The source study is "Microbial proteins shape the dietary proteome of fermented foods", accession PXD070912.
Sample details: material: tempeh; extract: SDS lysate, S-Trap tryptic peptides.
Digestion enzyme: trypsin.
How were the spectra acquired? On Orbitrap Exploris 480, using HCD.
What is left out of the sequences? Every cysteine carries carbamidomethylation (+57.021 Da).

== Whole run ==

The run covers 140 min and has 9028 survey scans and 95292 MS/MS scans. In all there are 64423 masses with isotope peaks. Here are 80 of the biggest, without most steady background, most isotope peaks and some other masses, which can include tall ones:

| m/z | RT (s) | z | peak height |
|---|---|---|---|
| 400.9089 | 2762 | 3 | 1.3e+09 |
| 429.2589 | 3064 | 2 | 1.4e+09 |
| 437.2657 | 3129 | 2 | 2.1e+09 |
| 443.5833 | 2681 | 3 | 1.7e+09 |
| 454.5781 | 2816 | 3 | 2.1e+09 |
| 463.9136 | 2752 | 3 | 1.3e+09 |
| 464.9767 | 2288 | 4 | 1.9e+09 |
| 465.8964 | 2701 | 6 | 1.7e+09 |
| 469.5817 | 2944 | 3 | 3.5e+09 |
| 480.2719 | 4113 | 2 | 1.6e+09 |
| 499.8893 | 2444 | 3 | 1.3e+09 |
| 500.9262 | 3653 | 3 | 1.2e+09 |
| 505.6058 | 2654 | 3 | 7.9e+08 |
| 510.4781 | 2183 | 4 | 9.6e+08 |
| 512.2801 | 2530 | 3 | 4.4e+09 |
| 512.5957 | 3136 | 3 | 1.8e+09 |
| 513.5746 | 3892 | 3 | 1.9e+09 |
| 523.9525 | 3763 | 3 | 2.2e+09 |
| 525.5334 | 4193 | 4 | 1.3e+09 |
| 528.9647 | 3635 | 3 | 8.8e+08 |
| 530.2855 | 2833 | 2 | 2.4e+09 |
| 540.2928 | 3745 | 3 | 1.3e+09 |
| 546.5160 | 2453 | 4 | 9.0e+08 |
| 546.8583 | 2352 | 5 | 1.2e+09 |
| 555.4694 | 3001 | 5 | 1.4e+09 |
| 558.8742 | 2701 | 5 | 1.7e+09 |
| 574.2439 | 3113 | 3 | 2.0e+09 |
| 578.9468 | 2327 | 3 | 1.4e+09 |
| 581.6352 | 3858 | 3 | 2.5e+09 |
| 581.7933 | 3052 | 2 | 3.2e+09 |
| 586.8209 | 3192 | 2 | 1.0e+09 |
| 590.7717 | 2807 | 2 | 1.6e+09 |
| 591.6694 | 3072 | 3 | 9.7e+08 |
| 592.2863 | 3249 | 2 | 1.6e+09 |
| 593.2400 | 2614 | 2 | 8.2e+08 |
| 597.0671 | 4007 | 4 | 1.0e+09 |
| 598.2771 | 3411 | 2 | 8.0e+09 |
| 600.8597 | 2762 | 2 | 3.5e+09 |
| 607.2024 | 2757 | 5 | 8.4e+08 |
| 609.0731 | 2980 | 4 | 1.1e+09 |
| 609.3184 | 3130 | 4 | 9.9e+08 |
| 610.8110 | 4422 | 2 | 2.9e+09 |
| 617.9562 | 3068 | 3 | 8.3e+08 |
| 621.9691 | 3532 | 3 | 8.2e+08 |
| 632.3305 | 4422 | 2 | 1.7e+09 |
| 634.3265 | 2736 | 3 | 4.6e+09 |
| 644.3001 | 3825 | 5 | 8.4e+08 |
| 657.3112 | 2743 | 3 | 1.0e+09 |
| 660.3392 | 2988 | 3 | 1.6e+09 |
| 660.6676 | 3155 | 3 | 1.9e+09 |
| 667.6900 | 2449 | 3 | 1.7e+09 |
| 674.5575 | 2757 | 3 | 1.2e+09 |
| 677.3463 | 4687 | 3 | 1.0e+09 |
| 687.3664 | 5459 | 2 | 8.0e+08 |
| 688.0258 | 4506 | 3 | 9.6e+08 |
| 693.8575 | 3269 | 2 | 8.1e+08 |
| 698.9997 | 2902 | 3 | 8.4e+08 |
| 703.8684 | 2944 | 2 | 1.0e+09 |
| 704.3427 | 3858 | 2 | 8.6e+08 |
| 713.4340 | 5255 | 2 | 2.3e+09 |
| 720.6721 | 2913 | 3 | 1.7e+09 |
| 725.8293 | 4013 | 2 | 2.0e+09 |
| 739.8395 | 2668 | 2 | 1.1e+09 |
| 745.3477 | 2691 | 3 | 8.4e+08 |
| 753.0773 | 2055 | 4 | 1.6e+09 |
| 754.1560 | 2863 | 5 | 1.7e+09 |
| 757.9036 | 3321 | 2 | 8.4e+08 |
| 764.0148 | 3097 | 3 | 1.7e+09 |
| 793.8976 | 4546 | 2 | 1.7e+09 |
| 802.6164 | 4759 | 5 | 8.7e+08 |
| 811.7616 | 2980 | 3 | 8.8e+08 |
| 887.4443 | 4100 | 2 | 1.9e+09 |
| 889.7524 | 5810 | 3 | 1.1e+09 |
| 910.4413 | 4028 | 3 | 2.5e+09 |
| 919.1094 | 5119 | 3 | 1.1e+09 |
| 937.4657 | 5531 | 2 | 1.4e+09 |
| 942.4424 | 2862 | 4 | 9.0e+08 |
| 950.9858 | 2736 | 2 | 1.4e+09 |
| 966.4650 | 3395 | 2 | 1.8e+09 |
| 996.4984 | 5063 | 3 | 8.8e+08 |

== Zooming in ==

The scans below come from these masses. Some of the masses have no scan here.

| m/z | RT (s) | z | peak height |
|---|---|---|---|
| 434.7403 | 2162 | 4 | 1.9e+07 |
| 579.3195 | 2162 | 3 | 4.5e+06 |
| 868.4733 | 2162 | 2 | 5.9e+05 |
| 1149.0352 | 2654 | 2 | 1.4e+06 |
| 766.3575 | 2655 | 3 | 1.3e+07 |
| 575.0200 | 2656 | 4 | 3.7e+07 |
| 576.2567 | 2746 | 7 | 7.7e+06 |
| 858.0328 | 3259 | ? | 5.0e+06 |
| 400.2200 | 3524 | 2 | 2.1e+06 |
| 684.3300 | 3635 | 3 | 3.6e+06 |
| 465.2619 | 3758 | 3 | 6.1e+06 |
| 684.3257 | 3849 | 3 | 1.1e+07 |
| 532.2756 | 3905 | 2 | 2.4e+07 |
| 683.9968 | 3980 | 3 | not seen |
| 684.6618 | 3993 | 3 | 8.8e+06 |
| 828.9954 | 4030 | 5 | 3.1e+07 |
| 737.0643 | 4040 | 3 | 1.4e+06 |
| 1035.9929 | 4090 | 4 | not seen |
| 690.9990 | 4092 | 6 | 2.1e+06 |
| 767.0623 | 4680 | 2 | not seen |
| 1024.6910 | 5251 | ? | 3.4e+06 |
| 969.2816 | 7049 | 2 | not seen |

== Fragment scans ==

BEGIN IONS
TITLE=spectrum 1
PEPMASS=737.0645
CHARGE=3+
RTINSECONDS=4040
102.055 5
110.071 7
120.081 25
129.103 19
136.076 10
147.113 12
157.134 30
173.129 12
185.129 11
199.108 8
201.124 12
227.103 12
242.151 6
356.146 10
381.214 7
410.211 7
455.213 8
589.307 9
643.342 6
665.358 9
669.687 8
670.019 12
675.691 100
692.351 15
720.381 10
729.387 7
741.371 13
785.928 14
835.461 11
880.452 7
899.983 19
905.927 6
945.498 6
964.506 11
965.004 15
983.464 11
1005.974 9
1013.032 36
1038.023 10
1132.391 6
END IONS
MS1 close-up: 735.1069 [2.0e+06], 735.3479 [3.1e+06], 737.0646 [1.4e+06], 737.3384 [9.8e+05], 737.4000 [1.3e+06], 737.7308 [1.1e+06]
Putative peptide: ALPEEVIQHTFNLKSQQAR (confidence 90%)
Assignments: {"102.06": "imm. E", "110.07": "imm. H", "120.08": "imm. F", "157.13": "a2", "185.13": "b2", "356.15": "internal PEE", "455.21": "internal PEEV", "589.31": "y5", "643.34": "y16³⁺", "665.36": "y11²⁺", "675.69": "y17³⁺", "720.38": "y12-H2O²⁺", "729.39": "y12²⁺", "785.93": "y13²⁺", "835.46": "y14²⁺", "899.98": "y15²⁺", "964.51": "y16²⁺", "965.00": "y16²⁺+i", "1013.03": "y17²⁺"}

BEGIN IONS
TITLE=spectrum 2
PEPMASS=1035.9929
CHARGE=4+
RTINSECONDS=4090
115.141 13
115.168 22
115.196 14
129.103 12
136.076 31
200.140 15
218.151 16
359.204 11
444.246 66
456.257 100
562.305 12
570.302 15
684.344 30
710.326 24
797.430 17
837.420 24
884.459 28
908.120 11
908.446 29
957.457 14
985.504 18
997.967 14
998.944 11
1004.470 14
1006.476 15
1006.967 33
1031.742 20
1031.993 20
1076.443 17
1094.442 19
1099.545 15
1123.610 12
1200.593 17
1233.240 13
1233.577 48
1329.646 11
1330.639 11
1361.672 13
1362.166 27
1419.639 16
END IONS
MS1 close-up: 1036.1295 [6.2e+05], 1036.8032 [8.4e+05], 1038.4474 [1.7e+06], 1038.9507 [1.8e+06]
Putative peptide: KPEDWDDKEYIPDPEDKKPEGYDDIPKELPDPEAK (confidence 60%); else something else (confidence 40%)
Assignments: {"129.10": "y1-H2O", "136.08": "imm. Y", "200.14": "y2-H2O", "218.15": "y2", "444.25": "y4", "562.31": "y10²⁺", "710.33": "b11²⁺", "837.42": "y22³⁺", "908.12": "y24³⁺", "908.45": "y16²⁺", "1031.74": "prec-NH3⁴⁺", "1031.99": "prec-NH3⁴⁺+i", "1123.61": "y10", "1233.24": "b31³⁺", "1233.58": "b31³⁺+i", "1361.67": "y24²⁺", "1362.17": "y24²⁺+i", "1419.64": "b11"}

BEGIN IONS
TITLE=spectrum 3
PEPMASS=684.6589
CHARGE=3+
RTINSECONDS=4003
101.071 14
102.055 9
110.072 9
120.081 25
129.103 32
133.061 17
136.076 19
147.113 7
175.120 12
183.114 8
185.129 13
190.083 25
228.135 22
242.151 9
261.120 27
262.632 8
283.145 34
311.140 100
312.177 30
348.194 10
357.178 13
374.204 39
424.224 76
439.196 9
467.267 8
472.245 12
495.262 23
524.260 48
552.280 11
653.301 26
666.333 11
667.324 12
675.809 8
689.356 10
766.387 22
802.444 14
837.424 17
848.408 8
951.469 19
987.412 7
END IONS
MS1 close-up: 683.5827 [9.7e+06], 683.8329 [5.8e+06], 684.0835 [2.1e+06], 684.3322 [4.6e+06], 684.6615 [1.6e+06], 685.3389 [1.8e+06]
Putative peptide: LNECQLN[Deamidated]NLNALEPDHR as its M+1 isotope (confidence 50%); else LNECQLN[Deamidated]N[Deamidated]LNALEPDHR (confidence 15%); else LNECQ[Deamidated]LNNLNALEPDHR as its M+1 isotope (confidence 10%); else LNECQ[Deamidated]LN[Deamidated]NLNALEPDHR (confidence 5%); else something else (confidence 20%)
Assignments for the first candidate: {"101.07": "imm. Q", "102.06": "imm. E", "110.07": "imm. H", "175.12": "y1", "228.14": "b2", "262.63": "y4²⁺", "312.18": "y2", "357.18": "b3", "524.26": "y4", "653.30": "y5", "766.39": "y6", "837.42": "y7", "951.47": "y8", "987.41": "b8"}

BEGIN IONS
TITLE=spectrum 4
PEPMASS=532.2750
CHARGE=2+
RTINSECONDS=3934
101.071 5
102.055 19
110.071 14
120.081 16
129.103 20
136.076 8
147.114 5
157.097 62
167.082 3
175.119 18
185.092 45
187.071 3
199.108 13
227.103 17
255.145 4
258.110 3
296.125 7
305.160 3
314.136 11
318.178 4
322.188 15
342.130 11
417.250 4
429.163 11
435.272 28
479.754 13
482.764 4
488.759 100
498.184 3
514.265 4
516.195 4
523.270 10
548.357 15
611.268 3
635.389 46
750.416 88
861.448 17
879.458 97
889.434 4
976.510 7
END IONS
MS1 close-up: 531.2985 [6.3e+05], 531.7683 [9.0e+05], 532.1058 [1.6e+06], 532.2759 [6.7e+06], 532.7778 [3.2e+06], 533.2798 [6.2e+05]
Putative peptide: SPEDSIIFR (confidence 99%)
Assignments: {"102.06": "imm. E", "120.08": "imm. F", "157.10": "a2", "167.08": "b2-H2O", "175.12": "y1", "185.09": "b2", "199.11": "internal PE-CO", "227.10": "internal PE", "296.13": "b3-H2O", "305.16": "y2-NH3", "314.14": "b3", "322.19": "y2", "342.13": "internal PED", "429.16": "b4", "435.27": "y3", "479.75": "y8-H2O²⁺", "488.76": "y8²⁺", "498.18": "b5-H2O", "516.20": "b5", "523.27": "prec-H2O²⁺", "548.36": "y4", "611.27": "b6-H2O", "635.39": "y5", "750.42": "y6", "861.45": "y7-H2O", "879.46": "y7", "889.43": "b8", "976.51": "y8"}

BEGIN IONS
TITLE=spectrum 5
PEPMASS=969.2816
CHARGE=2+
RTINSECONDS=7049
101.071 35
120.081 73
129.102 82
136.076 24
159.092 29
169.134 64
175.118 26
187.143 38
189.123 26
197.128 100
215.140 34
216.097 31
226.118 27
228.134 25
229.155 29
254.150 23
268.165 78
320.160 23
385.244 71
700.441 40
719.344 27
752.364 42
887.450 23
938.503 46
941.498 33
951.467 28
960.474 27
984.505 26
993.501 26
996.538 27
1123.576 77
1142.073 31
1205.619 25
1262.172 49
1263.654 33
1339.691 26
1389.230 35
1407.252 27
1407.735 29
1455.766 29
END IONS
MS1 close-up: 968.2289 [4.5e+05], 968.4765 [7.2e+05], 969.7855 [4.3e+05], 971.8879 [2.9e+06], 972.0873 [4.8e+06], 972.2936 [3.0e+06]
Putative peptide: no peptide assigned

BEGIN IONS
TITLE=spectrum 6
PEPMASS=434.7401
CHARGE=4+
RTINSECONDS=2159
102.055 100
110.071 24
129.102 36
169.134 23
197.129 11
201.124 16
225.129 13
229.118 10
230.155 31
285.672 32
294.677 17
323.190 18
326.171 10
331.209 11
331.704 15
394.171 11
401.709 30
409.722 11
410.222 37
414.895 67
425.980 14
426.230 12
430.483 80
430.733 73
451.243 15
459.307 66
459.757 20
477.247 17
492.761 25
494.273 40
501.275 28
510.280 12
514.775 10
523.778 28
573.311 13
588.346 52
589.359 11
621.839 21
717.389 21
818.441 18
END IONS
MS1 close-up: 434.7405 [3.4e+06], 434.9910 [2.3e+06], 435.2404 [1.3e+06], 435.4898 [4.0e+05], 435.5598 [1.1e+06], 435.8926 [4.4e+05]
Putative peptide: KEVHPVEVTEEGVRK (confidence 99%)
Assignments: {"102.06": "imm. E", "110.07": "imm. H", "129.10": "y1-H2O", "169.13": "internal PV-CO", "197.13": "internal PV", "201.12": "internal VT", "229.12": "internal EV", "230.16": "y4²⁺", "285.67": "y5-H2O²⁺", "294.68": "y5²⁺", "326.17": "internal PVE", "401.71": "b7-NH3²⁺", "409.72": "y7²⁺", "410.22": "b7²⁺", "414.90": "y11³⁺", "430.48": "prec-NH3⁴⁺", "430.73": "prec-NH3⁴⁺+i", "451.24": "b8-NH3²⁺", "459.31": "y4", "459.76": "b8²⁺", "477.25": "b4-NH3", "494.27": "b4", "501.28": "b9-H2O²⁺", "510.28": "b9²⁺", "514.78": "y9-H2O²⁺", "523.78": "y9²⁺", "573.31": "y10²⁺", "588.35": "y5", "621.84": "y11²⁺", "717.39": "y6", "818.44": "y7"}

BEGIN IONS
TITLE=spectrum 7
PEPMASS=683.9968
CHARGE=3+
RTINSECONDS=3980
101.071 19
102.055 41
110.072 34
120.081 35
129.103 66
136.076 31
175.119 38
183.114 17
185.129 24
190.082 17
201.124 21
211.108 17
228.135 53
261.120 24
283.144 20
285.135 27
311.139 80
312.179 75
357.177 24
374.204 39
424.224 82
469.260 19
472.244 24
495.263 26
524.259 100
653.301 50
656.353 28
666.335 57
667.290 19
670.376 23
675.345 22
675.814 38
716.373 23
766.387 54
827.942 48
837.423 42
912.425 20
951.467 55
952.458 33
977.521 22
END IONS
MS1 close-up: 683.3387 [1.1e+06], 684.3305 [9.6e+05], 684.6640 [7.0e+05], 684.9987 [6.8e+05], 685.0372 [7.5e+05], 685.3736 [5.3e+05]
Putative peptide: LNECQLNNLNALEPDHR (confidence 99%)
Assignments: {"101.07": "imm. Q", "102.06": "imm. E", "110.07": "imm. H", "175.12": "y1", "211.11": "b2-NH3", "228.14": "b2", "312.18": "y2", "357.18": "b3", "524.26": "y4", "653.30": "y5", "766.39": "y6", "837.42": "y7", "951.47": "y8"}

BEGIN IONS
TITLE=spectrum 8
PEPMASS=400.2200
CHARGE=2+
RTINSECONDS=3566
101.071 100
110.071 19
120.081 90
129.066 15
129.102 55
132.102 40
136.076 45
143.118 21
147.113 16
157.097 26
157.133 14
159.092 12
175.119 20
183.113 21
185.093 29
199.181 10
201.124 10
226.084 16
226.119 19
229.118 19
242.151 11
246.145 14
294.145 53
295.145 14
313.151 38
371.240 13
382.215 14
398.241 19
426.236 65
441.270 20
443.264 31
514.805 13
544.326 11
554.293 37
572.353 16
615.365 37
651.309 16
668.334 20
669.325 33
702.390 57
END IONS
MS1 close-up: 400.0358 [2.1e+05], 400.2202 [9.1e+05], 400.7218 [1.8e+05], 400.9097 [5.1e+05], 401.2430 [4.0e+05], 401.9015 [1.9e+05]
Putative peptide: SPQLQNL (confidence 95%)
Assignments: {"101.07": "imm. Q", "132.10": "y1", "157.10": "a2", "185.09": "b2", "229.12": "y2-NH3", "246.15": "y2", "313.15": "b3", "398.24": "a4", "426.24": "b4", "554.29": "b5", "651.31": "b6-NH3", "668.33": "b6"}

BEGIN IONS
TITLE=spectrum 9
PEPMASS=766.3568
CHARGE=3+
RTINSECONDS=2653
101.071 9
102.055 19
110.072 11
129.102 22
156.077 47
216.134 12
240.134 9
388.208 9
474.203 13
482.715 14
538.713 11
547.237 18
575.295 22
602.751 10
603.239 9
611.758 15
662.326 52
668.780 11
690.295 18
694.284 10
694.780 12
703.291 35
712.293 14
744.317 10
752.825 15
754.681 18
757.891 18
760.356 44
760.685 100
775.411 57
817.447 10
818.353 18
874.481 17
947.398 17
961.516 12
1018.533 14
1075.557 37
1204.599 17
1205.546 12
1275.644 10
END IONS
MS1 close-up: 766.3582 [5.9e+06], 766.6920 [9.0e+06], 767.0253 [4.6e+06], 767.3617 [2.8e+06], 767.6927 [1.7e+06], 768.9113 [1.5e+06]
Putative peptide: QGQHQQQEEEGGSVLSGFSKH (confidence 99%)
Assignments: {"101.07": "a1", "102.06": "imm. E", "110.07": "imm. H", "156.08": "y1", "216.13": "internal SK", "388.21": "y7²⁺", "474.20": "b8-NH3²⁺", "482.72": "b8²⁺", "547.24": "b9²⁺", "575.30": "y5", "602.75": "b10-H2O²⁺", "611.76": "b10²⁺", "662.33": "y6", "668.78": "b12²⁺", "690.30": "b6-NH3", "703.29": "b13-H2O²⁺", "712.29": "b13²⁺", "752.83": "b14-H2O²⁺", "760.36": "prec-H2O³⁺", "760.69": "prec-NH3³⁺", "775.41": "y7", "818.35": "b7-NH3", "874.48": "y8", "947.40": "b8-NH3", "961.52": "y9", "1018.53": "y10", "1075.56": "y11", "1204.60": "y12"}

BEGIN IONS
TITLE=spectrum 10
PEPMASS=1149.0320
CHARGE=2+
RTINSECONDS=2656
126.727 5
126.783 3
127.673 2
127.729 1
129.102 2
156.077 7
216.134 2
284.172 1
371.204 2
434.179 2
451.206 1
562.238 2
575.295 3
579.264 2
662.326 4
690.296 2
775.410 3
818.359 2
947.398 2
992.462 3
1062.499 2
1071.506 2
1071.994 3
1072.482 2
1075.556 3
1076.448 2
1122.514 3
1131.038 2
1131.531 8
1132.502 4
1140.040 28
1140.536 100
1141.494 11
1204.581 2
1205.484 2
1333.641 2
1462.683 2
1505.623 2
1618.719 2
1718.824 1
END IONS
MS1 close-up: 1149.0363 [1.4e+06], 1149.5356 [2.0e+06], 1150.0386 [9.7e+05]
Same neutral mass as scan 9, in a different charge state and at about the same time. Recurring here: that scan's y1, y5, y6, y7 and y11.
Putative peptide: QGQHQQQEEEGGSVLSGFSKH (confidence 99%)
Assignments: {"156.08": "y1", "216.13": "internal SK", "284.17": "y2", "371.20": "y3", "434.18": "b4-NH3", "451.21": "b4", "562.24": "b5-NH3", "575.30": "y5", "579.26": "b5", "662.33": "y6", "690.30": "b6-NH3", "775.41": "y7", "947.40": "b8-NH3", "992.46": "y18²⁺", "1062.50": "b20-H2O²⁺", "1071.51": "b20²⁺", "1075.56": "y11", "1076.45": "b9-NH3", "1205.48": "b10-NH3", "1333.64": "y13", "1462.68": "y14", "1505.62": "b14-NH3", "1618.72": "b15-NH3"}

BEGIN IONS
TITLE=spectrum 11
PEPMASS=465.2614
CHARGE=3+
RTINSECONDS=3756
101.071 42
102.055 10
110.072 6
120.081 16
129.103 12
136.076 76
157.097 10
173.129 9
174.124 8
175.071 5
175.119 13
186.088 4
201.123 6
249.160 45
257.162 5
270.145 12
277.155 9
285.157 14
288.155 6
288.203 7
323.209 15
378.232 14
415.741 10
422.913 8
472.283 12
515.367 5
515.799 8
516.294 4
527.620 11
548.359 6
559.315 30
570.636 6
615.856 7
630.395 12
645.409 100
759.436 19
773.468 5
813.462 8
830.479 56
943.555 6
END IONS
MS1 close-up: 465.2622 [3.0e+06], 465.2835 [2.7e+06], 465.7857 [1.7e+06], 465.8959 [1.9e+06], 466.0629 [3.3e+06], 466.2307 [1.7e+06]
Putative peptide: YLSSIAEDVIKR (confidence 99%)
Assignments: {"102.06": "imm. E", "136.08": "imm. Y", "173.13": "internal LS-CO", "175.07": "internal SS", "175.12": "y1", "201.12": "internal LS", "249.16": "a2", "270.15": "internal LSS-H2O", "277.16": "b2", "288.16": "internal LSS", "415.74": "y7²⁺", "472.28": "y8²⁺", "515.37": "y4", "515.80": "y9²⁺", "559.32": "y10²⁺", "615.86": "y11²⁺", "630.40": "y5", "759.44": "y6", "830.48": "y7", "943.56": "y8"}

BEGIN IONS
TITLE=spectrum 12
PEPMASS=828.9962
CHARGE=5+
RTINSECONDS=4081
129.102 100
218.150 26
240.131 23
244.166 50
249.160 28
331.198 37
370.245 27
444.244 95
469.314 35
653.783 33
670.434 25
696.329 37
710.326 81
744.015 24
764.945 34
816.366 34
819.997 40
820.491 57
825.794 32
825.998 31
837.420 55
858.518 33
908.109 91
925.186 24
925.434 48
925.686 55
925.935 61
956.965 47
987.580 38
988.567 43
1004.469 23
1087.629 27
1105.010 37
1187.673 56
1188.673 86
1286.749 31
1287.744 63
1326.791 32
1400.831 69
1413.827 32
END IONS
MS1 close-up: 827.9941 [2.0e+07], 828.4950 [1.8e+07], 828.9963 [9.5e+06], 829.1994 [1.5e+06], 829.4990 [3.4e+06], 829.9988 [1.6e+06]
Putative peptide: KPEDWDDKEYIPDPEDKKPEGYDDIPKELPDPEAK (confidence 60%); else something else (confidence 40%)
Assignments: {"129.10": "y1-H2O", "218.15": "y2", "444.24": "y4", "653.78": "b10²⁺", "710.33": "b11²⁺", "816.37": "b13²⁺", "837.42": "y22³⁺", "908.11": "y24³⁺", "956.97": "y17²⁺"}

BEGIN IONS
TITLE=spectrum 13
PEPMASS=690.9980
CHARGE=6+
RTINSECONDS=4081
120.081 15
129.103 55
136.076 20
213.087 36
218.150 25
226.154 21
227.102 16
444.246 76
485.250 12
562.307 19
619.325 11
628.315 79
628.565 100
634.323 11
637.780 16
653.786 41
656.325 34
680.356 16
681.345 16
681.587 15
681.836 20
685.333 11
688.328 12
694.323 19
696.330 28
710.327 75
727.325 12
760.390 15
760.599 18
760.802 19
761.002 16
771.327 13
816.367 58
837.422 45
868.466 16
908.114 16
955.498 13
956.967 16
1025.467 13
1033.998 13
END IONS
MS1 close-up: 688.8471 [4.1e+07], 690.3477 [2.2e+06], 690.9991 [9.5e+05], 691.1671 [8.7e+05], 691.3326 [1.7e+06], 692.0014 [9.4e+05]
Putative peptide: KPEDWDDKEYIPDPEDKKPEGYDDIPKELPDPEAK (confidence 90%)
Assignments: {"129.10": "y1-H2O", "136.08": "imm. Y", "213.09": "internal PD", "218.15": "y2", "226.15": "b2", "227.10": "b4-NH3²⁺", "444.25": "y4", "562.31": "y10²⁺", "653.79": "b10²⁺", "656.33": "y6", "710.33": "b11²⁺", "771.33": "b6", "816.37": "b13²⁺", "837.42": "y22³⁺", "908.11": "y24³⁺", "956.97": "y17²⁺"}

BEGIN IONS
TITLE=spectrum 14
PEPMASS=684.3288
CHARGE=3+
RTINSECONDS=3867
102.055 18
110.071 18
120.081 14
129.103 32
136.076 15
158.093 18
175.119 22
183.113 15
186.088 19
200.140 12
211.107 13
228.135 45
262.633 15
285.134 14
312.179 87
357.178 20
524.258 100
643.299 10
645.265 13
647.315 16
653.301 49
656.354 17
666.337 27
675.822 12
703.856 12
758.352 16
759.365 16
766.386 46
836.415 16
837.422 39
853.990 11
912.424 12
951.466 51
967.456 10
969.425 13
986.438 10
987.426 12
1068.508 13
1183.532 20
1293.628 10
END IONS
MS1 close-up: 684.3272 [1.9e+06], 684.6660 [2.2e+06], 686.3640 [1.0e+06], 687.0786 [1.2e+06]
Putative peptide: LNECQLNN[Deamidated]LNALEPDHR (confidence 45%); else LNECQLN[Deamidated]NLNALEPDHR (confidence 45%)
Same sequence; the site is what is uncertain.
Assignments for the first candidate: {"102.06": "imm. E", "110.07": "imm. H", "158.09": "y1-NH3", "175.12": "y1", "186.09": "internal NA", "200.14": "a2", "211.11": "b2-NH3", "228.14": "b2", "262.63": "y4²⁺", "312.18": "y2", "357.18": "b3", "524.26": "y4", "645.27": "b5", "647.32": "y11²⁺", "653.30": "y5", "703.86": "y12²⁺", "758.35": "b6", "759.37": "y13-NH3²⁺", "766.39": "y6", "837.42": "y7", "912.42": "y15²⁺", "951.47": "y8", "987.43": "b8", "1293.63": "y11"}

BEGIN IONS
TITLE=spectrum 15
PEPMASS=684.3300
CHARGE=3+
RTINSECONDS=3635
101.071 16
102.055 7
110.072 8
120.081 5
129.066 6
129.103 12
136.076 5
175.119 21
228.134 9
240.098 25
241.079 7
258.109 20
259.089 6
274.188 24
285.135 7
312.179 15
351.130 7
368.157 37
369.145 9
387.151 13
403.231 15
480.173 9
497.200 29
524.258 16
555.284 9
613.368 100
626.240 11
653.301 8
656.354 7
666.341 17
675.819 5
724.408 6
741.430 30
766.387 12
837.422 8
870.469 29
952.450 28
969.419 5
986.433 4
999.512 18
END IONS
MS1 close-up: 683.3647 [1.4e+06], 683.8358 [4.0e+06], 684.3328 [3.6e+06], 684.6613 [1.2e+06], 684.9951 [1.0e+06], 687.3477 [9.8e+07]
Relative to scan 7, the neutral mass is about 1.00 Da heavier. Shared peaks include scan 7's b2, y1, y2, y4, y5, y6 and y7. Shifted by that mass: scan 7's y8 to 952.45.
Putative peptide: LNECQLNNLN[Deamidated]ALEPDHR (confidence 95%)
Assignments: {"101.07": "imm. Q", "102.06": "imm. E", "110.07": "imm. H", "175.12": "y1", "228.13": "b2", "312.18": "y2", "524.26": "y4", "653.30": "y5", "766.39": "y6", "837.42": "y7", "952.45": "y8", "969.42": "b8-NH3", "986.43": "b8"}

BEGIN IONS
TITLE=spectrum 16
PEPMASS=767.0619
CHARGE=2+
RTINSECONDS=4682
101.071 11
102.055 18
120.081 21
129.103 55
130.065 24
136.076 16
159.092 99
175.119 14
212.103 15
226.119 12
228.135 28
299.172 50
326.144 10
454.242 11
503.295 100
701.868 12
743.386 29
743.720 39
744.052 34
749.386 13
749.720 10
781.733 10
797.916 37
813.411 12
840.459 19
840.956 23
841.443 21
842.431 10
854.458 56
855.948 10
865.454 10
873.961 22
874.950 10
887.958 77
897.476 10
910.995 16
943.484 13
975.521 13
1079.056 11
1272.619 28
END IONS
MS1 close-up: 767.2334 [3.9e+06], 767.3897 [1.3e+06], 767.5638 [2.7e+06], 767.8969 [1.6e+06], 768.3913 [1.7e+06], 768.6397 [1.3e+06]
Putative peptide: no peptide assigned

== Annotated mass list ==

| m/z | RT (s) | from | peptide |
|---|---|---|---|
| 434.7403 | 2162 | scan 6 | KEVHPVEVTEEGVRK |
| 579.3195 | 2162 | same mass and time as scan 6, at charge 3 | KEVHPVEVTEEGVRK |
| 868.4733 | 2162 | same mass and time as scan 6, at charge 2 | KEVHPVEVTEEGVRK |
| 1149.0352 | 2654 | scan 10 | QGQHQQQEEEGGSVLSGFSKH |
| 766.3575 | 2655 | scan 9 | QGQHQQQEEEGGSVLSGFSKH |
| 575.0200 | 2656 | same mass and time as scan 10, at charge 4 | QGQHQQQEEEGGSVLSGFSKH |
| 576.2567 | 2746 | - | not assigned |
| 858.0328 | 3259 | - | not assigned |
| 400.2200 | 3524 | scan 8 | SPQLQNL |
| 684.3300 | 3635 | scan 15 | LNECQLNNLN[Deamidated]ALEPDHR |
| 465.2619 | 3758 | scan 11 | YLSSIAEDVIKR |
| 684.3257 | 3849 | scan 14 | LNECQLNN[Deamidated]LNALEPDHR (site uncertain) |
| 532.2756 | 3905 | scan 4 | SPEDSIIFR |
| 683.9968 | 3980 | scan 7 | LNECQLNNLNALEPDHR |
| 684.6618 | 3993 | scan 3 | LNECQLN[Deamidated]NLNALEPDHR as its M+1 isotope (modification uncertain) |
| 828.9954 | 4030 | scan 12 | KPEDWDDKEYIPDPEDKKPEGYDDIPKELPDPEAK (uncertain) |
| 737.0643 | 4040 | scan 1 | ALPEEVIQHTFNLKSQQAR |
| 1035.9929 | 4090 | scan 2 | KPEDWDDKEYIPDPEDKKPEGYDDIPKELPDPEAK (uncertain) |
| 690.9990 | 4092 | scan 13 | KPEDWDDKEYIPDPEDKKPEGYDDIPKELPDPEAK |
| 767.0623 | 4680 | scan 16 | not assigned |
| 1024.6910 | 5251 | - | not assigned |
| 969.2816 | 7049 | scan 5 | not assigned |